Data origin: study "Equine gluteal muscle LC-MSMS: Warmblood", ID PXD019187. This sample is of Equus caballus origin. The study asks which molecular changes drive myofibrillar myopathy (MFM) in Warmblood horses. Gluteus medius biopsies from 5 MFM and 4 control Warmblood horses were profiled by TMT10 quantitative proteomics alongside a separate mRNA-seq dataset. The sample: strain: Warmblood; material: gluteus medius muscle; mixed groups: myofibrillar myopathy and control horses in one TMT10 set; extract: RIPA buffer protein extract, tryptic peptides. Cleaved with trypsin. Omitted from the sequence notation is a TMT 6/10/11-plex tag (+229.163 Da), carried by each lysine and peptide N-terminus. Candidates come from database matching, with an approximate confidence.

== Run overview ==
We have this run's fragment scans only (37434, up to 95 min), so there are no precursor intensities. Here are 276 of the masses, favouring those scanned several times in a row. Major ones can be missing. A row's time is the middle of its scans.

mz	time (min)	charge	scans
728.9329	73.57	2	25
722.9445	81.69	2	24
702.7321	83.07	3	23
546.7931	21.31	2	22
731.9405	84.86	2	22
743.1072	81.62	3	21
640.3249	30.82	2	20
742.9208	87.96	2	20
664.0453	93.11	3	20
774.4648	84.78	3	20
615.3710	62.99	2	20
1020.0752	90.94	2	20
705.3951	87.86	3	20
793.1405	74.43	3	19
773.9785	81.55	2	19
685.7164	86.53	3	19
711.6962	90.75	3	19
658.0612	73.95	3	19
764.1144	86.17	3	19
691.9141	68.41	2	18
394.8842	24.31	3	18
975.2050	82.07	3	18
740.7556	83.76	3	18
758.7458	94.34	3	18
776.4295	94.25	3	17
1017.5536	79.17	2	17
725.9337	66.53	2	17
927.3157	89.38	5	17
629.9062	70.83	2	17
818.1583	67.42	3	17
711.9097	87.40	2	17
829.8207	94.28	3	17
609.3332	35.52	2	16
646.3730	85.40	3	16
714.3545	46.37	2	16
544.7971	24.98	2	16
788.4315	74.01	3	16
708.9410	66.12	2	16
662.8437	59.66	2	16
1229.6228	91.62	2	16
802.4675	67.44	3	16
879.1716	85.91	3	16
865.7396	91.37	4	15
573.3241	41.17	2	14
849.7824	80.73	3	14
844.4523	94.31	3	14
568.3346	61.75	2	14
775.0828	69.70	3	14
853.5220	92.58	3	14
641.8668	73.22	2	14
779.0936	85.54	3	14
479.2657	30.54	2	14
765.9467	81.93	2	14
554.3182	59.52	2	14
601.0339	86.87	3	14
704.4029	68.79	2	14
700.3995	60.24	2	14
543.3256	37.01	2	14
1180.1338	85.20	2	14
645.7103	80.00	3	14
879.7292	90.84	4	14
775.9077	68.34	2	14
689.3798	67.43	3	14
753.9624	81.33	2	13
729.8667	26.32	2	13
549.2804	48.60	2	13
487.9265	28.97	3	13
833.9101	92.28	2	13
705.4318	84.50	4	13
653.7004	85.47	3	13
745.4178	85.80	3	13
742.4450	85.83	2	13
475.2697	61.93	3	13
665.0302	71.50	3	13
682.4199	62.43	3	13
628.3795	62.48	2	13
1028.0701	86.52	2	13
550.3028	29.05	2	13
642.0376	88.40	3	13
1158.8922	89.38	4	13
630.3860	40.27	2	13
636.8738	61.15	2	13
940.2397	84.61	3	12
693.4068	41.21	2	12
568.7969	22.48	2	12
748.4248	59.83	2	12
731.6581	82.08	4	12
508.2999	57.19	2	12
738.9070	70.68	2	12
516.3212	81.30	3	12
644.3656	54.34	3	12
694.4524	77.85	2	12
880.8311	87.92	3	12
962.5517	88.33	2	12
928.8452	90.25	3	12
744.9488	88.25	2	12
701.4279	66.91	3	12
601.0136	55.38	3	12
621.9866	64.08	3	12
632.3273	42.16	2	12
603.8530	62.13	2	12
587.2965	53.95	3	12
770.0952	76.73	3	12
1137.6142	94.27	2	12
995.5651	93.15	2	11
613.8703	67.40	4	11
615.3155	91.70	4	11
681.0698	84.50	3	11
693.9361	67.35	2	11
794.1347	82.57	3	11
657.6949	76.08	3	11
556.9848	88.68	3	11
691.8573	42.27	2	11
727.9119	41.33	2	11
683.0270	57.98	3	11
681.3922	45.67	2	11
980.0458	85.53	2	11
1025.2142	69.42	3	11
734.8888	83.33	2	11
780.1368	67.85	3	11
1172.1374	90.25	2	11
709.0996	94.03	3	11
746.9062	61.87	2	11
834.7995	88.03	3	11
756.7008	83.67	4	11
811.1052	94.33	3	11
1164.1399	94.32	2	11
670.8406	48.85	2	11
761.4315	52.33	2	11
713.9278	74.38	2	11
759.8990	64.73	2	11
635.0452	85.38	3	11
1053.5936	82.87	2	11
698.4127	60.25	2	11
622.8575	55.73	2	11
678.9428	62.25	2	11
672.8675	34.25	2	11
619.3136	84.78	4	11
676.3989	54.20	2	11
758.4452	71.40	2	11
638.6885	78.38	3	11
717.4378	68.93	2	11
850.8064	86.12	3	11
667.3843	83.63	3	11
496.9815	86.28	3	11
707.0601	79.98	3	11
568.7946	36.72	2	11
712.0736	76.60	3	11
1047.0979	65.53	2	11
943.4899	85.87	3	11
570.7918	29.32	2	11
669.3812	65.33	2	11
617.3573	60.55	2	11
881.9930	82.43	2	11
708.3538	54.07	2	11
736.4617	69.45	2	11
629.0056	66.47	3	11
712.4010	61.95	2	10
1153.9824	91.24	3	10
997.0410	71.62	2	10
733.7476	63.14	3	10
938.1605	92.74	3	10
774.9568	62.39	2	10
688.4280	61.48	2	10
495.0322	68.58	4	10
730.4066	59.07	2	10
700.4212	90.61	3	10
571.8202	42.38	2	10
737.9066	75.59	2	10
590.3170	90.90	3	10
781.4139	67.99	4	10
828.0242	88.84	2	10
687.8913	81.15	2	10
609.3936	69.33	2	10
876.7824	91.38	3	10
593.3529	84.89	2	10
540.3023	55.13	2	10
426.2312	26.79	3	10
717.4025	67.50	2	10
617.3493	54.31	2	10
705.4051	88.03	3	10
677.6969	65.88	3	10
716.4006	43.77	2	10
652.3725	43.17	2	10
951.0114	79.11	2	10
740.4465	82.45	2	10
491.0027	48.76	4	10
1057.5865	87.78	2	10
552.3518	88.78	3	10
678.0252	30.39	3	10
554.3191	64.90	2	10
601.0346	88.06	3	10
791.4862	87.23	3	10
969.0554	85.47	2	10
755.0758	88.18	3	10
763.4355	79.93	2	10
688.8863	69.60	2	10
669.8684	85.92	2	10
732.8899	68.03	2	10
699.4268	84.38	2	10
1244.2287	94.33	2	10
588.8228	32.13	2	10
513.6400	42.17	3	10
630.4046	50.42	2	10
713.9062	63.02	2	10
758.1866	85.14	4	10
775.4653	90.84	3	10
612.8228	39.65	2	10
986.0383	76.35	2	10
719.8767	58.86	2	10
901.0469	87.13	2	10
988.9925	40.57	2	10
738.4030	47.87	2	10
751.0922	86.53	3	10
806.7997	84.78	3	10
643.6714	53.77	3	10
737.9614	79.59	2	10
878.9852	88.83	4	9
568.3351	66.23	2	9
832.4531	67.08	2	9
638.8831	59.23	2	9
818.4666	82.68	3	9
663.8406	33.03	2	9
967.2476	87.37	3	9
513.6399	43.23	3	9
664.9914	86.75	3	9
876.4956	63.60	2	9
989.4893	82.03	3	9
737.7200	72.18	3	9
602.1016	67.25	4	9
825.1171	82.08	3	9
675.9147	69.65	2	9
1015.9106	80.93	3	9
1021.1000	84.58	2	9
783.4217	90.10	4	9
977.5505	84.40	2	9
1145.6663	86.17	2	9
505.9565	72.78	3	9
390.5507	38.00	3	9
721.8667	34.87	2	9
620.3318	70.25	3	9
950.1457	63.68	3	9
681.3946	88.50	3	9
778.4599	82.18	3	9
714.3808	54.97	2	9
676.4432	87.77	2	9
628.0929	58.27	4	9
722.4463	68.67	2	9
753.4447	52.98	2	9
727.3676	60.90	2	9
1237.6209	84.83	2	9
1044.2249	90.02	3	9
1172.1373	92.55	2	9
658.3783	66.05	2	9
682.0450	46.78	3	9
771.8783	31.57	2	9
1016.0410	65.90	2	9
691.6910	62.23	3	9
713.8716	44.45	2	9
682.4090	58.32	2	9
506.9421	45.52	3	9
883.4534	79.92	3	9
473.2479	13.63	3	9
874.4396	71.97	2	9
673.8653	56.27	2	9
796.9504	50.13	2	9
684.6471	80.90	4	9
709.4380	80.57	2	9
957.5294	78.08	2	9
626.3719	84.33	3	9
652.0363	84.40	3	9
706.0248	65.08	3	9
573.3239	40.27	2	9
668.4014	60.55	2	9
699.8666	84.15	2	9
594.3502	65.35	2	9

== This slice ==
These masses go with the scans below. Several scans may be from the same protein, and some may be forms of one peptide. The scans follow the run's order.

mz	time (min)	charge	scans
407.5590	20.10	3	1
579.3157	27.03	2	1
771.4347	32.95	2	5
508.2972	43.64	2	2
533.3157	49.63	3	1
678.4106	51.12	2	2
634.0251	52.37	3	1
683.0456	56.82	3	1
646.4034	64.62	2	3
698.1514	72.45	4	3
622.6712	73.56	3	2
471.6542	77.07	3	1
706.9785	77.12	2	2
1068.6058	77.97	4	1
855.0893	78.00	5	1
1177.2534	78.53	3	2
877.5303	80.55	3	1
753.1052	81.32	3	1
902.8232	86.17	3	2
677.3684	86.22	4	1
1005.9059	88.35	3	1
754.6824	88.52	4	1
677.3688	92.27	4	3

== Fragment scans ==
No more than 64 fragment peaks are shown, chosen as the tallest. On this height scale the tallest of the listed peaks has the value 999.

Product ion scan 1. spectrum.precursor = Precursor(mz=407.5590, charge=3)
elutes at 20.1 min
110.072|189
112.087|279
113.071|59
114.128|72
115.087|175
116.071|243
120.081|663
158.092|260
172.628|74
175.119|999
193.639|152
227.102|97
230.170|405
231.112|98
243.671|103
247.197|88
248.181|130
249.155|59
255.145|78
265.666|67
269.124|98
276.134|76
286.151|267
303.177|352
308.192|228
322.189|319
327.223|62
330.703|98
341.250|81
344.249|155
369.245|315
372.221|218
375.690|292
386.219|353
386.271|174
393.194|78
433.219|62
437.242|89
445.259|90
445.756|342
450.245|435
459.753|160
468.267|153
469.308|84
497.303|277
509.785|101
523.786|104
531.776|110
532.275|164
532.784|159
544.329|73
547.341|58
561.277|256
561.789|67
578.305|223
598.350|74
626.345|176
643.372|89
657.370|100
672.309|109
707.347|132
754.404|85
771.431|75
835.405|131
Putative peptide: RQEQFQR
Certainty: near certain
Marked peaks: 112.087 = Imm-R-NH3 | 120.081 = Imm-F | 158.092 = y1-NH3+ | 175.119 = y1+ | 193.639 = b1++ | 230.170 = intact tag | 249.155 = b2-NH3++ | 276.134 = int QF | 286.151 = y2-NH3+ | 303.177 = y2+ | 322.189 = b3++ | 386.219 = b4++ | 386.271 = b1+ | 433.219 = y3-NH3+ | 450.245 = y3+ | 459.753 = b5++ | 497.303 = b2-NH3+ | 523.786 = b6++ | 561.277 = y4-NH3+ | 578.305 = y4+ | 626.345 = b3-NH3+ | 643.372 = b3+ | 707.347 = y5+ | 754.404 = b4-NH3+ | 771.431 = b4+ | 835.405 = y6+

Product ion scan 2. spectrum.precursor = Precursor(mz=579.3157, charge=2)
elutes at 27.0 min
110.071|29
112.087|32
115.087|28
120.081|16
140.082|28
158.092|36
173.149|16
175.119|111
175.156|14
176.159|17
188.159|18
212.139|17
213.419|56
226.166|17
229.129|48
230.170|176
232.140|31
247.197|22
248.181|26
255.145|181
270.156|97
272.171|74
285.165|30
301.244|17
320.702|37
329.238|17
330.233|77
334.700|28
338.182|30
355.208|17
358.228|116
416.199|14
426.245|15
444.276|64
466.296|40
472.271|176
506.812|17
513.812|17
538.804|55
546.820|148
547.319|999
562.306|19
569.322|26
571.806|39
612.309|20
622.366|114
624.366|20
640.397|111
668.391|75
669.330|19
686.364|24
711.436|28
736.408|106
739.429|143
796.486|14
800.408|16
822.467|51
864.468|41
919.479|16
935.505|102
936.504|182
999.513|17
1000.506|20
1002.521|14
Putative peptide: QNPVAM(+15.99)PR
Certainty: near certain
Marked peaks: 112.087 = Imm-R-NH3 | 158.092 = y1-NH3+ | 175.119 = y1+ | 230.170 = intact tag | 255.145 = y2-NH3+ | 272.171 = y2+ | 330.233 = a1+ | 355.208 = y3-CH4SO+ | 358.228 = b1+ | 426.245 = y4-CH4SO+ | 444.276 = a2+ | 472.271 = b2+ | 547.319 = precursor-CH4SO++ | 569.322 = b3+ | 622.366 = y6-CH4SO+ | 640.397 = a4+ | 668.391 = b4+ | 686.364 = y6+ | 711.436 = a5+ | 736.408 = y7-CH4SO+ | 739.429 = b5+ | 800.408 = y7+ | 822.467 = b6-CH4SO+

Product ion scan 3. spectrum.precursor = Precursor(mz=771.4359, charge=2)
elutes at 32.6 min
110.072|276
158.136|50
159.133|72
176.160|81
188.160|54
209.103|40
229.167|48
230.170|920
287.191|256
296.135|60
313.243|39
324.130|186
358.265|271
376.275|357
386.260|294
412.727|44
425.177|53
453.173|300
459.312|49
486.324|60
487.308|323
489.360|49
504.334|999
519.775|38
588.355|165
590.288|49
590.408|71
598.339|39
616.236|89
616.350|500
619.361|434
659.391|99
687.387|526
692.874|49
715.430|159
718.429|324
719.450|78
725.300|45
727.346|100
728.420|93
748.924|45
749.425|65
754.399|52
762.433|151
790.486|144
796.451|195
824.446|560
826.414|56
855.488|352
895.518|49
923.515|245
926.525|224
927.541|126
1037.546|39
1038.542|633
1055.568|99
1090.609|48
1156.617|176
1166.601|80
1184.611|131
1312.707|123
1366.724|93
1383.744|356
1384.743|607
Putative peptide: ETEEHPTIK
Certainty: likely
Not ruled out: RGGGGGFGYQK, long shot
Another sequence also explains some of the peaks.
Marked peaks under the best match: 110.072 = Imm-H | 230.170 = intact tag | 358.265 = y1-H2O+ | 376.275 = y1+ | 489.360 = y2+ | 590.408 = y3+ | 762.433 = precursor-H2O++ | 1166.601 = b8+

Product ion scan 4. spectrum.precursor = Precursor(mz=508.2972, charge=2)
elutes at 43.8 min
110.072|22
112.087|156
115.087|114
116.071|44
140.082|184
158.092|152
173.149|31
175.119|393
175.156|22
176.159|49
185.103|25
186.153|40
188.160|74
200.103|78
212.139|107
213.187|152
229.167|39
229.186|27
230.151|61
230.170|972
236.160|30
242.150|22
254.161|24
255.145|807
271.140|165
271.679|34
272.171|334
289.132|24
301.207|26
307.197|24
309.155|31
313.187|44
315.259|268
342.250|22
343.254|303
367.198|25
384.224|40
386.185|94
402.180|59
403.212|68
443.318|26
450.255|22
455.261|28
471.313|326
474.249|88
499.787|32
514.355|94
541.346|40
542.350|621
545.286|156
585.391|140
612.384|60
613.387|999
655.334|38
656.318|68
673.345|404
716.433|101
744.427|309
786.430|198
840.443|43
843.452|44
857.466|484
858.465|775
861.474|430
Putative peptide: IQAAMPR
Certainty: near certain
Marked peaks: 112.087 = Imm-R-NH3 | 158.092 = y1-NH3+ | 175.119 = y1+ | 200.103 = int QA | 230.170 = intact tag | 254.161 = y2-H2O+ | 255.145 = y2-NH3+ | 271.140 = int QAA | 272.171 = y2+ | 315.259 = a1+ | 343.254 = b1+ | 386.185 = y3-NH3+ | 402.180 = int QAAM | 403.212 = y3+ | 443.318 = a2+ | 471.313 = b2+ | 474.249 = y4+ | 499.787 = precursor-NH3++ | 514.355 = a3+ | 542.350 = b3+ | 545.286 = y5+ | 585.391 = a4+ | 613.387 = b4+ | 656.318 = y6-NH3+ | 673.345 = y6+ | 716.433 = a5+ | 744.427 = b5+

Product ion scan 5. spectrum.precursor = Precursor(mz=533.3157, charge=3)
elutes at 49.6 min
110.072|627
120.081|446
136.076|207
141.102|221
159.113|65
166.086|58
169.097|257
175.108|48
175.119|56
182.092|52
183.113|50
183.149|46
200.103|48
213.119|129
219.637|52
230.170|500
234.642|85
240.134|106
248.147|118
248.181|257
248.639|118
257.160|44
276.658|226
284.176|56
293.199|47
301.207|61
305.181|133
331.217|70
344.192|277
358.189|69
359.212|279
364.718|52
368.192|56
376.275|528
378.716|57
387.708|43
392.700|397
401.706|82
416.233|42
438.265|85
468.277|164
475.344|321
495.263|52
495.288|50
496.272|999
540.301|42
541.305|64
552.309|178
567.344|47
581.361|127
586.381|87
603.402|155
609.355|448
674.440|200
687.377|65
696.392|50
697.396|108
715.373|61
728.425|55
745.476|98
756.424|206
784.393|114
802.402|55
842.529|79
Putative peptide: EHLFPAAQVK
Certainty: near certain
Marked peaks: 110.072 = Imm-H | 120.081 = Imm-F | 141.102 = int PA-CO | 169.097 = int PA | 200.103 = int AQ | 230.170 = intact tag | 240.134 = int PAA | 248.639 = b2++ | 305.181 = b3++ | 331.217 = a1+ | 359.212 = b1+ | 368.192 = int PAAQ | 376.275 = y1+ | 378.716 = b4++ | 468.277 = a2+ | 475.344 = y2+ | 496.272 = b2+ | 581.361 = a3+ | 586.381 = y3-NH3+ | 603.402 = y3+ | 609.355 = b3+ | 674.440 = y4+ | 728.425 = a4+ | 745.476 = y5+ | 756.424 = b4+ | 842.529 = y6+

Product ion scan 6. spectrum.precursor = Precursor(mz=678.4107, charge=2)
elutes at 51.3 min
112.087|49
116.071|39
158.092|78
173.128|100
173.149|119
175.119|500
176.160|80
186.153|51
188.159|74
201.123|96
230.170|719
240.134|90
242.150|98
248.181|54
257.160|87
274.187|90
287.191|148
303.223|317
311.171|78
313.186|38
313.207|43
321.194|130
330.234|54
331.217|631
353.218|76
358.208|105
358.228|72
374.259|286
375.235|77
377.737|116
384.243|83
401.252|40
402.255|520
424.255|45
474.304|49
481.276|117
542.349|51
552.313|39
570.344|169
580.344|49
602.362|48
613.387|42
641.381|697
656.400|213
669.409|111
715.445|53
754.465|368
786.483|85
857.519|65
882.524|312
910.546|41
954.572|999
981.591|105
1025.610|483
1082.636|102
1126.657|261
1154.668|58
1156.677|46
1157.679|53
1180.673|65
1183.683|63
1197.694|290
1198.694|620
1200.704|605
Putative peptide: TAPAALQVTVR
Certainty: near certain
Marked peaks: 112.087 = Imm-R-NH3 | 158.092 = y1-NH3+ | 173.128 = int VT-CO | 175.119 = y1+ | 201.123 = int VT | 230.170 = intact tag | 240.134 = int APA | 242.150 = int LQ | 257.160 = y2-NH3+ | 274.187 = y2+ | 303.223 = a1+ | 311.171 = int APAA | 313.186 = int ALQ | 331.217 = b1+ | 353.218 = int PAAL | 358.208 = y3-NH3+ | 358.228 = y6++ | 374.259 = a2+ | 375.235 = y3+ | 384.243 = b2-H2O+ | 402.255 = b2+ | 474.304 = y4+ | 481.276 = int PAALQ | 542.349 = a4+ | 570.344 = b4+ | 580.344 = int PAALQV | 602.362 = y5+ | 613.387 = a5+ | 641.381 = b5+ | 669.409 = precursor-H2O++ | 715.445 = y6+ | 754.465 = b6+ | 786.483 = y7+ | 857.519 = y8+ | 882.524 = b7+ | 954.572 = y9+ | 981.591 = b8+ | 1025.610 = y10+ | 1082.636 = b9+

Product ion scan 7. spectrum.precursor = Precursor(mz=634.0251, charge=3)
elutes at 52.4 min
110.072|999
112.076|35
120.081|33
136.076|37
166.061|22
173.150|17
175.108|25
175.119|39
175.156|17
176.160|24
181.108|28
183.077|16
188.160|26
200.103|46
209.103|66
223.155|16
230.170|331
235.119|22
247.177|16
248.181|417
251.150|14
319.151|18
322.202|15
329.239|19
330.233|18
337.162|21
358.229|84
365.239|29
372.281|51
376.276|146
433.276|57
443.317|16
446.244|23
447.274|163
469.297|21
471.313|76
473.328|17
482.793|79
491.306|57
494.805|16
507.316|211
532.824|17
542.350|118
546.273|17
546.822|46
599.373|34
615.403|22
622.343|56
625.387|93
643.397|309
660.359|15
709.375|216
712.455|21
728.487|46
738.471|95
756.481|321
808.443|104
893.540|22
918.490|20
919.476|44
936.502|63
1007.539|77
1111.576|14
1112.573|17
Putative peptide: QIATLHAQVSDMK
Certainty: near certain
Marked peaks: 110.072 = Imm-H | 181.108 = int HA-CO | 200.103 = int AQ | 209.103 = int HA | 223.155 = int LH-CO | 230.170 = intact tag | 251.150 = int LH | 330.233 = a1+ | 337.162 = int HAQ | 358.229 = b1+ | 376.276 = y1+ | 443.317 = a2+ | 447.274 = b6++ | 471.313 = b2+ | 482.793 = b7++ | 507.316 = y2+ | 542.350 = b3+ | 546.822 = b8++ | 615.403 = a4+ | 622.343 = y3+ | 625.387 = b4-H2O+ | 643.397 = b4+ | 709.375 = y4+ | 728.487 = a5+ | 738.471 = b5-H2O+ | 756.481 = b5+ | 808.443 = y5+ | 893.540 = b6+ | 918.490 = y6-H2O+ | 919.476 = y6-NH3+ | 936.502 = y6+ | 1007.539 = y7+

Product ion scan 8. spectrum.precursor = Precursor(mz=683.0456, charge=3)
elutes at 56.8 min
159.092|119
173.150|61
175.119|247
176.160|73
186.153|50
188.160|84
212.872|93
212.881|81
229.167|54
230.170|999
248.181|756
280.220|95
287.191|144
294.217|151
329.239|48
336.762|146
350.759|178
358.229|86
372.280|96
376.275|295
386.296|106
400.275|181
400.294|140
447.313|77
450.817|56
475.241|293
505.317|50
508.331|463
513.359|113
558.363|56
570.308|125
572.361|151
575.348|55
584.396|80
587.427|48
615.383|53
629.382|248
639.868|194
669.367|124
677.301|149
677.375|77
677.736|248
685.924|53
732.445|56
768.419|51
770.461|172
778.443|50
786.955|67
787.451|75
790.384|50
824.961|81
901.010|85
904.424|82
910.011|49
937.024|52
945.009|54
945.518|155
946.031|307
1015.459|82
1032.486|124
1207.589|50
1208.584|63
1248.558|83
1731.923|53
Putative peptide: KLVTDQNISDNWR
Certainty: near certain
Marked peaks: 159.092 = Imm-W | 175.119 = y1+ | 230.170 = intact tag | 294.217 = b1++ | 350.759 = b2++ | 400.294 = b3++ | 450.817 = b4++ | 475.241 = y3+ | 508.331 = b5++ | 572.361 = b6++ | 587.427 = b1+ | 629.382 = b7++ | 677.301 = y5+ | 677.375 = precursor-NH3+++ | 685.924 = b8++ | 778.443 = b10-NH3++ | 786.955 = b10++ | 787.451 = b10++ isotope | 790.384 = y6+ | 904.424 = y7+ | 1015.459 = y8-NH3+ | 1032.486 = y8+ | 1248.558 = y10+

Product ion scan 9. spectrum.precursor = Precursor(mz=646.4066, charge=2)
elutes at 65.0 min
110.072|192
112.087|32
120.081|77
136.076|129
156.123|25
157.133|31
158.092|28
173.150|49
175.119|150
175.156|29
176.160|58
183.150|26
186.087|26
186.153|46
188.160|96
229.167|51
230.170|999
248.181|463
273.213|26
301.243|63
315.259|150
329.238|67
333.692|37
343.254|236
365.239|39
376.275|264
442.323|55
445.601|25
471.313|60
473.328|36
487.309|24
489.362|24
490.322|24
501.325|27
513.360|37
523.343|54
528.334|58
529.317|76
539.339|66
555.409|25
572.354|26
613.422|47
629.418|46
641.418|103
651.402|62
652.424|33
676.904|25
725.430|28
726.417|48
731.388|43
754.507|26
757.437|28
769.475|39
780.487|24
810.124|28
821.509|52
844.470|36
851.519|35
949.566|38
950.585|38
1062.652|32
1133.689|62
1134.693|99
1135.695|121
Putative peptide: LQGIQFK
Certainty: near certain
Marked peaks: 120.081 = Imm-F | 230.170 = intact tag | 315.259 = a1+ | 343.254 = b1+ | 376.275 = y1+ | 471.313 = b2+ | 523.343 = y2+ | 528.334 = b3+ | 613.422 = a4+ | 641.418 = b4+ | 651.402 = y3+ | 769.475 = b5+ | 821.509 = y5+ | 949.566 = y6+
Likely also present: LVAQLYK, 2+, precursor 646.92. Ions: 442.323 = b2+ | 513.360 = b3+ | 539.339 = y2+ | 652.424 = y3+ | 754.507 = b5+ | 780.487 = y4+ | 851.519 = y5+ | 950.585 = y6+

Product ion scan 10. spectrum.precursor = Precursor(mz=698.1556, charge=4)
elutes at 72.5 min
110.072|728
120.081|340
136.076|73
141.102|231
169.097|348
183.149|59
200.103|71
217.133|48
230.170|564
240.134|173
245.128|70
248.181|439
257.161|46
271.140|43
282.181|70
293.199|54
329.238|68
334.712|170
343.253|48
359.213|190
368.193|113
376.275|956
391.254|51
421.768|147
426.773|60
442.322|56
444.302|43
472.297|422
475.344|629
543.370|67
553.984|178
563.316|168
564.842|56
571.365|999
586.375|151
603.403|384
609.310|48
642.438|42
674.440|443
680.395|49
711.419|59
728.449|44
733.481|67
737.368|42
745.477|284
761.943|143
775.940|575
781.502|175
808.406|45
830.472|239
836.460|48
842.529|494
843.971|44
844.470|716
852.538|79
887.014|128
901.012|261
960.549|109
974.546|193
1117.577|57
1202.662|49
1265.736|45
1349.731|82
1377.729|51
Against scan 5, this peptide measures about 1191.67 Da heavier. Shared peaks include that scan's b1+, y1+, y2+, y3+, y4+, y5+ and y6+. Moved by the same mass, divided by the ion's charge: that scan's b2++ to 844.470 (b13++ here), b3++ to 901.012 (b14++ here), b4++ to 974.546 (b15++ here).
Putative peptide: ELVPIAAQVDREHLFPAAQVK
Certainty: near certain
Marked peaks: 110.072 = Imm-H | 120.081 = Imm-F | 141.102 = int PA-CO | 169.097 = int PA | 200.103 = int AQ | 217.133 = int FP-CO | 230.170 = intact tag | 240.134 = int PAA | 245.128 = int FP | 271.140 = int AAQ | 282.181 = int PIA | 359.213 = b1+ | 368.193 = int PAAQ | 376.275 = y1+ | 421.768 = y6++ | 444.302 = a2+ | 472.297 = b2+ | 475.344 = y2+ | 543.370 = a3+ | 563.316 = b13+++ | 571.365 = b3+ | 586.375 = y3-NH3+ | 603.403 = y3+ | 674.440 = y4+ | 711.419 = b11++ | 728.449 = y5-NH3+ | 745.477 = y5+ | 775.940 = b12++ | 781.502 = b5+ | 842.529 = y6+ | 844.470 = b13++ | 852.538 = b6+ | 901.012 = b14++ | 974.546 = b15++ | 1265.736 = b10+

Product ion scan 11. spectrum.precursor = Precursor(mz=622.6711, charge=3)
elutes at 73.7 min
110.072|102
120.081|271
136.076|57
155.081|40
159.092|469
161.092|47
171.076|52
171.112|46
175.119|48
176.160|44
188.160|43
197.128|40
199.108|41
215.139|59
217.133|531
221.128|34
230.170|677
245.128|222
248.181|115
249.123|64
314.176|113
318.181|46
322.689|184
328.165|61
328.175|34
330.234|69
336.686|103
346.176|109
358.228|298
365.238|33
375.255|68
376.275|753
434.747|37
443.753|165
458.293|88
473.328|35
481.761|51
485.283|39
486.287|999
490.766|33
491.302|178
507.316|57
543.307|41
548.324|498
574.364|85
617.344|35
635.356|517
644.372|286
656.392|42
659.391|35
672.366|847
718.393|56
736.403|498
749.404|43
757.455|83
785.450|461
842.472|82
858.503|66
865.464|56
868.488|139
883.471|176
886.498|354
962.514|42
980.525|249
Putative peptide: QQWITPFTSGDK
Certainty: near certain
Marked peaks: 120.081 = Imm-F | 159.092 = Imm-W | 171.112 = int TP-CO | 197.128 = int IT-H2O | 199.108 = int TP | 215.139 = int IT | 217.133 = int PF-CO | 221.128 = int FT-CO | 230.170 = intact tag | 245.128 = int PF | 249.123 = int FT | 318.181 = y4++ | 328.165 = int TPF-H2O | 330.234 = a1+ | 346.176 = int TPF | 358.228 = b1+ | 376.275 = y1+ | 458.293 = a2+ | 481.761 = y7-H2O++ | 486.287 = b2+ | 490.766 = y7++ | 491.302 = y2+ | 548.324 = y3+ | 617.344 = y4-H2O+ | 635.356 = y4+ | 644.372 = a3+ | 672.366 = b3+ | 718.393 = y5-H2O+ | 736.403 = y5+ | 757.455 = a4+ | 785.450 = b4+ | 858.503 = a5+ | 865.464 = y6-H2O+ | 868.488 = b5-H2O+ | 883.471 = y6+ | 886.498 = b5+ | 962.514 = y7-H2O+ | 980.525 = y7+

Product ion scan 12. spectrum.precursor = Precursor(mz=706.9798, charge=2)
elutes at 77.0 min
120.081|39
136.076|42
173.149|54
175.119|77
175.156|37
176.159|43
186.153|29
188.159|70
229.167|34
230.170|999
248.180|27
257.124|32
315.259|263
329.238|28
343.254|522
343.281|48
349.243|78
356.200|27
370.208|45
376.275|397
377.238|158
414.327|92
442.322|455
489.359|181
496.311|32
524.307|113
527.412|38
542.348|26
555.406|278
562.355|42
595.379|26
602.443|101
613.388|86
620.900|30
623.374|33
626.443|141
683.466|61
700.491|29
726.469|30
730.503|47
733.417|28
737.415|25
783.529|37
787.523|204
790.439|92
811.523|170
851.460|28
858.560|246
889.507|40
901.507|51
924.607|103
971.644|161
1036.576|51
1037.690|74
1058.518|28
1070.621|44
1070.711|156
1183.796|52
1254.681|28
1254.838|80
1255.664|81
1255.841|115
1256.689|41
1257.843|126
Putative peptide: LVIAGQLLK
Certainty: near certain
Marked peaks: 230.170 = intact tag | 257.124 = int AGQ | 315.259 = a1+ | 343.254 = b1+ | 370.208 = int IAGQ | 376.275 = y1+ | 414.327 = a2+ | 442.322 = b2+ | 489.359 = y2+ | 527.412 = a3+ | 555.406 = b3+ | 602.443 = y3+ | 626.443 = b4+ | 683.466 = b5+ | 730.503 = y4+ | 783.529 = a6+ | 787.523 = y5+ | 811.523 = b6+ | 858.560 = y6+ | 924.607 = b7+ | 971.644 = y7+ | 1037.690 = b8+ | 1070.711 = y8+

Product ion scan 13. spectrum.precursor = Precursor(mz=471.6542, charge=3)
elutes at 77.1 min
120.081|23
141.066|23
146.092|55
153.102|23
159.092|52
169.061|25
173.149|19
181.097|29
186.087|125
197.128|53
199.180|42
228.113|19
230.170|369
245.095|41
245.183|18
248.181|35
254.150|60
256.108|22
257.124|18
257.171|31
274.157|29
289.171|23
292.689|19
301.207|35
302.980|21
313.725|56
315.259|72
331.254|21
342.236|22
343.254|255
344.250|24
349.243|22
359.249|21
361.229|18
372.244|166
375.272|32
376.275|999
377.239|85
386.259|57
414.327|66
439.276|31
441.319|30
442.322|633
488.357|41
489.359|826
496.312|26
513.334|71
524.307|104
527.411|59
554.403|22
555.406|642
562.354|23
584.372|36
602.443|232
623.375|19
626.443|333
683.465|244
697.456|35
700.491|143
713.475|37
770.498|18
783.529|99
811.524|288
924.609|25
Same neutral mass as scan 12, in a different charge state and at about the same time. Shared peaks include scan 12's b3+, b4+, b5+, b6+, b7+, y1+, y2+ and y3+.
Putative peptide: LVIAGQLLK
Certainty: near certain
Marked peaks: 186.087 = int GQ | 230.170 = intact tag | 245.183 = y2++ | 257.124 = int AGQ | 315.259 = a1+ | 343.254 = b1+ | 359.249 = y1-NH3+ | 376.275 = y1+ | 414.327 = a2+ | 442.322 = b2+ | 489.359 = y2+ | 527.411 = a3+ | 555.406 = b3+ | 602.443 = y3+ | 626.443 = b4+ | 683.465 = b5+ | 713.475 = y4-NH3+ | 770.498 = y5-NH3+ | 783.529 = a6+ | 811.524 = b6+ | 924.609 = b7+

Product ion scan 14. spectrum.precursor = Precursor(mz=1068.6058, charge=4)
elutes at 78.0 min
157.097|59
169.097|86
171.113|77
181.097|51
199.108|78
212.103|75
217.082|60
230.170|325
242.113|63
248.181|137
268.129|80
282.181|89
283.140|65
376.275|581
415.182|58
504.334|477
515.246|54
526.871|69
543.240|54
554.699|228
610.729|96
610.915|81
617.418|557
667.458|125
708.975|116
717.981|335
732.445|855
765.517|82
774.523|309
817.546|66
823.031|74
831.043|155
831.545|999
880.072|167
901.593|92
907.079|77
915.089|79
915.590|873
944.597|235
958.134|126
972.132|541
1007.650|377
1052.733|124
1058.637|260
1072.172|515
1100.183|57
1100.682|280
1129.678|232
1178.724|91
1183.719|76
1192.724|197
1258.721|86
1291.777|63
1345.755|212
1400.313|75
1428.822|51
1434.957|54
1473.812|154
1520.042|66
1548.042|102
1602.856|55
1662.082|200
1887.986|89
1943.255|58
Putative peptide: RKPVLPALTINPAIAEGPSPTSEGASEANLVDLQK
Certainty: near certain
Marked peaks: 169.097 = int PA | 171.113 = int PT-CO | 181.097 = int PT-H2O | 199.108 = int PT | 212.103 = int NP | 217.082 = int SE | 230.170 = intact tag | 242.113 = int GPS | 282.181 = int LPA | 283.140 = int NPA | 376.275 = y1+ | 415.182 = int PTSE | 504.334 = y2+ | 526.871 = b5++ | 543.240 = int PTSEGA | 554.699 = b11+++ | 610.729 = b13+++ | 610.915 = b7++ | 617.418 = y3+ | 667.458 = b8++ | 708.975 = b9-H2O++ | 717.981 = b9++ | 732.445 = y4+ | 765.517 = b10-H2O++ | 774.523 = b10++ | 823.031 = b11-NH3++ | 880.072 = b12++ | 907.079 = b13-NH3++ | 915.590 = b13++ | 944.597 = y6+ | 972.132 = b14++ | 1007.650 = b15++ | 1052.733 = b5+ | 1058.637 = y7+ | 1072.172 = b16++ | 1100.682 = b17++ | 1129.678 = y8+ | 1183.719 = b19-H2O++ | 1192.724 = b19++ | 1258.721 = y9+ | 1291.777 = b21++ | 1345.755 = y10+ | 1434.957 = b9+ | 1473.812 = y12+ | 1520.042 = a10+ | 1548.042 = b10+ | 1602.856 = y13+ | 1662.082 = b11+ | 1887.986 = y16+ | 1943.255 = b14+

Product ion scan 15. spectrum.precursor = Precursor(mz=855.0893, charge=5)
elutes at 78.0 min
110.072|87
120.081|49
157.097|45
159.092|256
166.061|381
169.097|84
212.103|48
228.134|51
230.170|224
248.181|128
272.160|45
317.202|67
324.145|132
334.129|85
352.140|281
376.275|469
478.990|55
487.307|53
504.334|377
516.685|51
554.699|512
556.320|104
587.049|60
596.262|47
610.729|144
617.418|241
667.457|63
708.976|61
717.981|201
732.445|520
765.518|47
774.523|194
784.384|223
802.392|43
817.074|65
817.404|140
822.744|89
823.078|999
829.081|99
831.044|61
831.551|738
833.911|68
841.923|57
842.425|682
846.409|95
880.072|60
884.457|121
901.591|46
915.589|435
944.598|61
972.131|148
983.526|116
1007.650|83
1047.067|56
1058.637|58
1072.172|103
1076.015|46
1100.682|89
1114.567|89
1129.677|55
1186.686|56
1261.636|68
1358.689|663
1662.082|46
The same neutral mass as scan 14, at another charge and at about the same time. Recurring here: scan 14's b17++, y1+, y2+, y3+, y4+, y6+, y7+ and y8+.
Putative peptide: RKPVLPALTINPAIAEGPSPTSEGASEANLVDLQK
Certainty: near certain
Marked peaks: 169.097 = int PA | 212.103 = int NP | 228.134 = int IN | 230.170 = intact tag | 376.275 = y1+ | 478.990 = b9+++ | 487.307 = y2-NH3+ | 504.334 = y2+ | 516.685 = b10+++ | 554.699 = b11+++ | 587.049 = b12+++ | 610.729 = b13+++ | 617.418 = y3+ | 667.457 = b8++ | 708.976 = b9-H2O++ | 717.981 = b9++ | 732.445 = y4+ | 765.518 = b10-H2O++ | 774.523 = b10++ | 831.551 = b11++ | 880.072 = b12++ | 915.589 = b13++ | 944.598 = y6+ | 972.131 = b14++ | 1007.650 = b15++ | 1058.637 = y7+ | 1072.172 = b16++ | 1100.682 = b17++ | 1129.677 = y8+ | 1662.082 = b11+

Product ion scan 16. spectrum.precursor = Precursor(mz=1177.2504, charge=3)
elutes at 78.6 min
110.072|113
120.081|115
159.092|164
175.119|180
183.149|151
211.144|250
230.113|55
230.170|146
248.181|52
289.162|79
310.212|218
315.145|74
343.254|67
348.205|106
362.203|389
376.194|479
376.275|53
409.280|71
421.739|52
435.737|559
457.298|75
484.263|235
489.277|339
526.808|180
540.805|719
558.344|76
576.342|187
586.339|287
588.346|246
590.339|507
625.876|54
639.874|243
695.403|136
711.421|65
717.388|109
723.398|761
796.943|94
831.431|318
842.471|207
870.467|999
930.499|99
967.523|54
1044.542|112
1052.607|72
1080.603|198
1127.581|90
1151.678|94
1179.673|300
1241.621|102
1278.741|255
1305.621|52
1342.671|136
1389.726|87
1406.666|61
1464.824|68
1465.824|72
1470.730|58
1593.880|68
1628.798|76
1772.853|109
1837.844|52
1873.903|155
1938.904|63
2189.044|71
Putative peptide: LNEHFPLVVWQTGSGTQTNM(+15.99)NVNEVISNR
Certainty: near certain
Marked peaks: 110.072 = Imm-H | 120.081 = Imm-F | 159.092 = Imm-W | 175.119 = y1+ | 183.149 = int PL-CO | 211.144 = int PL | 230.113 = int QT | 230.170 = intact tag | 289.162 = y2+ | 310.212 = int PLV | 315.145 = int WQ | 343.254 = b1+ | 362.203 = b4++ | 376.194 = y3+ | 409.280 = int PLVV | 435.737 = b5++ | 457.298 = b2+ | 484.263 = b6++ | 489.277 = y4+ | 540.805 = b7++ | 558.344 = a3+ | 586.339 = b3+ | 588.346 = y5+ | 590.339 = b8++ | 639.874 = b9++ | 695.403 = a4+ | 717.388 = y6+ | 723.398 = b4+ | 796.943 = b11++ | 831.431 = y7+ | 842.471 = a5+ | 870.467 = b5+ | 930.499 = y8+ | 967.523 = b6+ | 1044.542 = y9+ | 1052.607 = a7+ | 1080.603 = b7+ | 1127.581 = y10-CH4SO+ | 1151.678 = a8+ | 1179.673 = b8+ | 1241.621 = y11-CH4SO+ | 1278.741 = b9+ | 1305.621 = y11+ | 1342.671 = y12-CH4SO+ | 1406.666 = y12+ | 1464.824 = b10+ | 1465.824 = b10+ isotope | 1470.730 = y13-CH4SO+ | 1628.798 = y15-CH4SO+ | 1772.853 = y17-CH4SO+ | 1873.903 = y18-CH4SO+

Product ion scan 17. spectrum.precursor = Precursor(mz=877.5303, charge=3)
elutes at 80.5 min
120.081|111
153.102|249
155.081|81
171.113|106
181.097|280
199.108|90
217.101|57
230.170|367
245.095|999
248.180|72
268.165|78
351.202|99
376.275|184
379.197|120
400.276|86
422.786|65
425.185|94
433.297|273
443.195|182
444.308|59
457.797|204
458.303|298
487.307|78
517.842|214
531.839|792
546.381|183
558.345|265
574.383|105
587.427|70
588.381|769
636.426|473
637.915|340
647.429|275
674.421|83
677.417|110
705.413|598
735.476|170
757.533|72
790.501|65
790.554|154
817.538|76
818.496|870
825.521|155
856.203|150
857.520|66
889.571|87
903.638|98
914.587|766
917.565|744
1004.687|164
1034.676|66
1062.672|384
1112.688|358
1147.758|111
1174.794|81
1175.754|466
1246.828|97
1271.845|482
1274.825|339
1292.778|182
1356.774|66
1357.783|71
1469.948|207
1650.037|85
Putative peptide: GISAFLVPM(+15.99)PTPGLTLGKK
Certainty: near certain
Marked peaks: 120.081 = Imm-F | 230.170 = intact tag | 268.165 = int PGL | 376.275 = y1+ | 400.276 = b2+ | 443.195 = int PM(+15.99)PT | 487.307 = b3+ | 558.345 = b4+ | 636.426 = y8++ | 677.417 = a5+ | 705.413 = b5+ | 735.476 = y10++ | 790.501 = a6+ | 790.554 = y3+ | 818.496 = b6+ | 825.521 = y12-CH4SO++ | 856.203 = precursor-CH4SO+++ | 857.520 = y12++ | 889.571 = a7+ | 903.638 = y4+ | 917.565 = b7+ | 1004.687 = y5+ | 1174.794 = y7+ | 1271.845 = y8+ | 1469.948 = y10+ | 1650.037 = y12-CH4SO+

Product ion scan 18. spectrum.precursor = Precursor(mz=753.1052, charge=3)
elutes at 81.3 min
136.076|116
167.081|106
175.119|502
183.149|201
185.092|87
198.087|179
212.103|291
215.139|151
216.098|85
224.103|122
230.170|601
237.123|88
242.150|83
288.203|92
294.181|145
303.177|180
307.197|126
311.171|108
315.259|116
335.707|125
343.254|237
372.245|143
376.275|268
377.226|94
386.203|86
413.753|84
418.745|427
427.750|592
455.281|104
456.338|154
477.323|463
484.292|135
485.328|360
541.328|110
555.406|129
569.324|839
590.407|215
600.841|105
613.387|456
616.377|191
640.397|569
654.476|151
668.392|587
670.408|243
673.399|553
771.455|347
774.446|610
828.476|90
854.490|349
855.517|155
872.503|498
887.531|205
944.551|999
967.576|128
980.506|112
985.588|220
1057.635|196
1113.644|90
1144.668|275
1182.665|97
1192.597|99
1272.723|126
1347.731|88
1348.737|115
Putative peptide: AALQGTTLQSLGLTGGSAIIR
Certainty: near certain
Marked peaks: 175.119 = y1+ | 198.087 = int QS-H2O | 215.139 = int TL | 216.098 = int QS | 230.170 = intact tag | 242.150 = int LQ | 288.203 = y2+ | 372.245 = b2+ | 386.203 = int QSLG | 485.328 = b3+ | 613.387 = b4+ | 616.377 = y6+ | 670.408 = b5+ | 673.399 = y7+ | 771.455 = b6+ | 774.446 = y8+ | 854.490 = b7-H2O+ | 872.503 = b7+ | 887.531 = y9+ | 944.551 = y10+ | 967.576 = b8-H2O+ | 985.588 = b8+ | 1057.635 = y11+ | 1113.644 = b9+ | 1144.668 = y12+ | 1182.665 = b10-H2O+ | 1272.723 = y13+

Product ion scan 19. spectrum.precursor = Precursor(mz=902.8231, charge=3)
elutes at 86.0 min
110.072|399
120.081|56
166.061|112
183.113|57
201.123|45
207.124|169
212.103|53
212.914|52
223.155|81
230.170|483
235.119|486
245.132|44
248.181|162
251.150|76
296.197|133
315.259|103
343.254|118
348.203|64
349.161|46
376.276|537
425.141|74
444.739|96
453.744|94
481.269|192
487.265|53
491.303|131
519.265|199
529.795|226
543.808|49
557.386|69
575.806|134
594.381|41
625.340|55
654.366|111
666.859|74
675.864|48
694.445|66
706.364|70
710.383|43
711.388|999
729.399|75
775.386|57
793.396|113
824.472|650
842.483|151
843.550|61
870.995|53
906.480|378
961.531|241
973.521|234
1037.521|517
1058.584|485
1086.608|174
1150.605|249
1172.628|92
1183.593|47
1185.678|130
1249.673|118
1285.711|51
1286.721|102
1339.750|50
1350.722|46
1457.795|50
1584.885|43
Putative peptide: LM(+15.99)SESLMLVTALNPHIGYDK
Certainty: near certain
Marked peaks: 110.072 = Imm-H | 183.113 = int SL-H2O | 201.123 = int SL | 207.124 = int PH-CO | 212.103 = int NP | 223.155 = int HI-CO | 230.170 = intact tag | 235.119 = int PH | 245.132 = int LM | 251.150 = int HI | 315.259 = a1+ | 343.254 = b1+ | 348.203 = int PHI | 349.161 = int NPH | 376.276 = y1+ | 481.269 = y6++ | 491.303 = y2+ | 529.795 = y7++ | 654.366 = y3+ | 706.364 = b4+ | 711.388 = y4+ | 729.399 = y11++ | 775.386 = b5-H2O+ | 793.396 = b5+ | 824.472 = y5+ | 842.483 = b6-CH4SO+ | 906.480 = b6+ | 961.531 = y6+ | 973.521 = b7-CH4SO+ | 1037.521 = b7+ | 1058.584 = y7+ | 1086.608 = b8-CH4SO+ | 1150.605 = b8+ | 1172.628 = y8+ | 1185.678 = b9-CH4SO+ | 1249.673 = b9+ | 1285.711 = y9+ | 1286.721 = b10-CH4SO+ | 1350.722 = b10+ | 1457.795 = y11+ | 1584.885 = b13-CH4SO+

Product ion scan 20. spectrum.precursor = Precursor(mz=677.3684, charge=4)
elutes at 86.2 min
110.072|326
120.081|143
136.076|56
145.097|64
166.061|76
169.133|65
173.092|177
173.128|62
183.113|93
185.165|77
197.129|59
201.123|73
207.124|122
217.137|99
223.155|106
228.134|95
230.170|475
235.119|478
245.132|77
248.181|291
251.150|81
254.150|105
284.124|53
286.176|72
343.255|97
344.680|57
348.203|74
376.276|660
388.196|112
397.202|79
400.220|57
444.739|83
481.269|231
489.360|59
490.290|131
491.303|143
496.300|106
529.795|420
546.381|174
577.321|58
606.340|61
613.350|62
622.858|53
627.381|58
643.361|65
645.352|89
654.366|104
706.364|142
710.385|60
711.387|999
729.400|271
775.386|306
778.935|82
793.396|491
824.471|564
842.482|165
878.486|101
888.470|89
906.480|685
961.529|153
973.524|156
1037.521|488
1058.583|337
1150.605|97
Same neutral mass as scan 19, at another charge and at about the same time. Shared peaks include that scan's y3+, y4+, y5+, y6+, y6++, y7+, y7++ and y11++.
Putative peptide: LM(+15.99)SESLMLVTALNPHIGYDK
Certainty: near certain
Marked peaks: 110.072 = Imm-H | 136.076 = Imm-Y | 145.097 = int TA-CO | 173.092 = int TA | 173.128 = int SL-CO | 183.113 = int SL-H2O | 201.123 = int SL | 207.124 = int PH-CO | 217.137 = int LM-CO | 223.155 = int HI-CO | 228.134 = int LN | 230.170 = intact tag | 235.119 = int PH | 245.132 = int LM | 251.150 = int HI | 286.176 = int TAL | 343.255 = b1+ | 348.203 = int PHI | 376.276 = y1+ | 400.220 = int TALN | 481.269 = y6++ | 490.290 = b2+ | 491.303 = y2+ | 529.795 = y7++ | 577.321 = b3+ | 643.361 = y9++ | 654.366 = y3+ | 706.364 = b4+ | 711.387 = y4+ | 729.400 = y11++ | 775.386 = b5-H2O+ | 778.935 = y12++ | 793.396 = b5+ | 824.471 = y5+ | 842.482 = b6-CH4SO+ | 878.486 = a6+ | 888.470 = b6-H2O+ | 906.480 = b6+ | 961.529 = y6+ | 973.524 = b7-CH4SO+ | 1037.521 = b7+ | 1058.583 = y7+ | 1150.605 = b8+

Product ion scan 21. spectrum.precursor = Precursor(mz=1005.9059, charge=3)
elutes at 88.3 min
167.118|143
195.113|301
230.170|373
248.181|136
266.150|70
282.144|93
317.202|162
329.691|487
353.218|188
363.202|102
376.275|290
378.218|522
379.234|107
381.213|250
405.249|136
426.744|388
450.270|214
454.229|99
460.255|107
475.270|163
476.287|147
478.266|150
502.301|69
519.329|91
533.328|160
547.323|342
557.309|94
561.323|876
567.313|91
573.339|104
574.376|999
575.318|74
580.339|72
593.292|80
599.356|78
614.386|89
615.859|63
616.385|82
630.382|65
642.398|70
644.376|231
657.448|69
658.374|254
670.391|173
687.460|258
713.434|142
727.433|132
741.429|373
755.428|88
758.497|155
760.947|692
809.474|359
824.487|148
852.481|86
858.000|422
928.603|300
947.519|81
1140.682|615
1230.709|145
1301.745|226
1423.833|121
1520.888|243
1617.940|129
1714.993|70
Putative peptide: SPFPPPPPLAAPPPPSVPDGLALPTK
Certainty: near certain
Marked peaks: 167.118 = int PP-CO | 195.113 = int PP | 230.170 = intact tag | 266.150 = int APP | 282.144 = int PPS | 317.202 = b1+ | 353.218 = int PLAA | 363.202 = int APPP | 376.275 = y1+ | 379.234 = int PPLA | 381.213 = int PPSV | 405.249 = int PPPL | 450.270 = int PPLAA | 454.229 = int PDGLA | 476.287 = int PPPLA | 478.266 = int PPPSV | 502.301 = int PPPPL | 533.328 = a3+ | 547.323 = int PPPLAA | 561.323 = b3+ | 567.313 = int PDGLAL | 573.339 = int PPPPLA | 574.376 = y3+ | 575.318 = int PPPPSV | 593.292 = int PPSVPD | 599.356 = int PPPPPL | 630.382 = a4+ | 658.374 = b4+ | 687.460 = y4+ | 727.433 = a5+ | 755.428 = b5+ | 758.497 = y5+ | 760.947 = y13++ | 809.474 = y14++ | 824.487 = a6+ | 852.481 = b6+ | 858.000 = y15++ | 928.603 = y7+ | 1140.682 = y9+ | 1230.709 = b10+ | 1301.745 = b11+ | 1423.833 = y12+ | 1520.888 = y13+ | 1617.940 = y14+ | 1714.993 = y15+

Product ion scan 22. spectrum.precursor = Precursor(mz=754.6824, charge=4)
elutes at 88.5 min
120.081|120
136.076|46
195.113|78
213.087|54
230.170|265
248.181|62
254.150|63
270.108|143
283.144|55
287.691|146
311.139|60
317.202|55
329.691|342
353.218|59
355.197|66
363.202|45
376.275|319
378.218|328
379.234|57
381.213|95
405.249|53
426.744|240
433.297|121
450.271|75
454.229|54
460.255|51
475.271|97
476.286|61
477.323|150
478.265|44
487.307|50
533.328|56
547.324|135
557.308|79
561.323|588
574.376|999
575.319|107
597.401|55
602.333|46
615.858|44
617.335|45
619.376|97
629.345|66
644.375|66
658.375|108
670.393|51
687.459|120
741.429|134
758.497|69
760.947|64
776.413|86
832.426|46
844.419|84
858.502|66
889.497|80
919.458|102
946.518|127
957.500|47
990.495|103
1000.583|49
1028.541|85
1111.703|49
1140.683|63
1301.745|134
The same neutral mass as scan 21, in a different charge state and at about the same time. Recurring here: scan 21's b4+, b11+, y1+, y3+, y4+, y5+, y9+ and y13++.
Putative peptide: SPFPPPPPLAAPPPPSVPDGLALPTK
Certainty: very likely
Marked peaks: 120.081 = Imm-F | 195.113 = int PP | 213.087 = int PD | 230.170 = intact tag | 270.108 = int PDG | 287.691 = y3++ | 317.202 = b1+ | 353.218 = int PLAA | 363.202 = int APPP | 376.275 = y1+ | 379.234 = int PPLA | 381.213 = int PPSV | 405.249 = int PPPL | 450.271 = int PPLAA | 454.229 = int PDGLA | 476.286 = int PPPLA | 477.323 = y2+ | 478.265 = int PPPSV | 533.328 = a3+ | 547.324 = int PPPLAA | 561.323 = b3+ | 574.376 = y3+ | 575.319 = int PPPPSV | 658.375 = b4+ | 687.459 = y4+ | 758.497 = y5+ | 760.947 = y13++ | 1140.683 = y9+ | 1301.745 = b11+
Likely also present: LGNDFLGITLASSQAVSNAR, 3+, precursor 755.07. Ions: 617.335 = y6+ | 629.345 = b4+ | 776.413 = b5+ | 832.426 = y8+ | 889.497 = b6+ | 919.458 = y9+ | 946.518 = b7+ | 990.495 = y10+

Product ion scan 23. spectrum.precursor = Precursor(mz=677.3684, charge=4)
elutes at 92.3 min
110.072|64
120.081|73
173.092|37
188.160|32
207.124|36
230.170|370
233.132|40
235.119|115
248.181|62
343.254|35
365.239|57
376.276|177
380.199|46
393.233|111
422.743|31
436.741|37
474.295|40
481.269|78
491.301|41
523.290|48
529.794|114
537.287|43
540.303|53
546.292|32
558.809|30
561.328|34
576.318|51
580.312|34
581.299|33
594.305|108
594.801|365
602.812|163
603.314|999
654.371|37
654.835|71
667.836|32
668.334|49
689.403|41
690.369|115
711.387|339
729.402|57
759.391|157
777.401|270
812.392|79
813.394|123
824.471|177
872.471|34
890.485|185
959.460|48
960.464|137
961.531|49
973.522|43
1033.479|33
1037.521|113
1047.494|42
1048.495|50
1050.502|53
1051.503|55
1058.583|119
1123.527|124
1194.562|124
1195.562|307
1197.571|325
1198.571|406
Same precursor as scan 20, but 6 min later. A modification may sit on another residue here, which would move the fragments between the two sites. The peaks in common include scan 20's y3+, y4+, y5+, y6+, y6++, y7+, y7++ and y11++.
Putative peptide: LMSESLM(+15.99)LVTALNPHIGYDK
Certainty: near certain
Marked peaks: 110.072 = Imm-H | 230.170 = intact tag | 343.254 = b1+ | 376.276 = y1+ | 474.295 = b2+ | 481.269 = y6++ | 491.301 = y2+ | 529.794 = y7++ | 537.287 = y17++++ | 561.328 = b3+ | 654.371 = y3+ | 690.369 = b4+ | 711.387 = y4+ | 729.402 = y11++ | 759.391 = b5-H2O+ | 777.401 = b5+ | 824.471 = y5+ | 872.471 = b6-H2O+ | 890.485 = b6+ | 961.531 = y6+ | 973.522 = b7-CH4SO+ | 1037.521 = b7+ | 1058.583 = y7+

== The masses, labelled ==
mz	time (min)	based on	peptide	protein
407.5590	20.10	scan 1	RQEQFQR	NUDCD3
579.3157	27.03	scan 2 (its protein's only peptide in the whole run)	QNPVAM(+15.99)PR	Platelet endothelial cell adhesion molecule (B1MV75) (rests on one peptide)
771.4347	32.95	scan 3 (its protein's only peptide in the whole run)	ETEEHPTIK (uncertain)	KIRREL3, if the peptide is right (rests on one peptide)
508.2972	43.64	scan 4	IQAAMPR	Fumarate hydratase, mitochondrial (A0A9L0TAV2)
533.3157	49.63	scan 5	EHLFPAAQVK	ACADS
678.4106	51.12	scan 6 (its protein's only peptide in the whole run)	TAPAALQVTVR	PDHB (rests on one peptide)
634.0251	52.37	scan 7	QIATLHAQVSDMK	MYH9
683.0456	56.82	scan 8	KLVTDQNISDNWR	ACP1
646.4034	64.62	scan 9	LQGIQFK	ACADS
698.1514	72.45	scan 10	ELVPIAAQVDREHLFPAAQVK	ACADS
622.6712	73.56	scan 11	QQWITPFTSGDK	ACADS
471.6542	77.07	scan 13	LVIAGQLLK	ACADS
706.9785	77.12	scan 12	LVIAGQLLK	ACADS
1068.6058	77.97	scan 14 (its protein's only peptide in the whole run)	RKPVLPALTINPAIAEGPSPTSEGASEANLVDLQK	MAP2K2 (rests on one peptide)
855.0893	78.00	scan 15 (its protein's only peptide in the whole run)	RKPVLPALTINPAIAEGPSPTSEGASEANLVDLQK	MAP2K2 (rests on one peptide)
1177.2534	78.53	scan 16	LNEHFPLVVWQTGSGTQTNM(+15.99)NVNEVISNR	Fumarate hydratase, mitochondrial (A0A9L0TAV2)
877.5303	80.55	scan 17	GISAFLVPM(+15.99)PTPGLTLGKK	ACADS
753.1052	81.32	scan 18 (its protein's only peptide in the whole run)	AALQGTTLQSLGLTGGSAIIR	ASPSCR1 (rests on one peptide)
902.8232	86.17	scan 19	LM(+15.99)SESLMLVTALNPHIGYDK	Fumarate hydratase, mitochondrial (A0A9L0TAV2)
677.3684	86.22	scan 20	LM(+15.99)SESLMLVTALNPHIGYDK	Fumarate hydratase, mitochondrial (A0A9L0TAV2)
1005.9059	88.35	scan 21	SPFPPPPPLAAPPPPSVPDGLALPTK	FHOD1
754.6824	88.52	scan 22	SPFPPPPPLAAPPPPSVPDGLALPTK	FHOD1
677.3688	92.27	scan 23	LMSESLM(+15.99)LVTALNPHIGYDK	Fumarate hydratase, mitochondrial (A0A9L0TAV2)

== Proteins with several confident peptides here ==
- Scans 4, 16, 19, 20 and 23: 3 peptides of Fumarate hydratase, mitochondrial (FH, A0A9L0TAV2). These scans cover residues 130-158, 260-266 and 446-465 of its 508 residues.
- Scans 5, 9, 10, 11, 12, 13 and 17: 6 peptides of Short-chain specific acyl-CoA dehydrogenase, mitochondrial (ACADS, A0A3Q2H021). These scans cover residues 52-72, 137-148, 209-227, 307-313 and 400-408 of its 412 residues.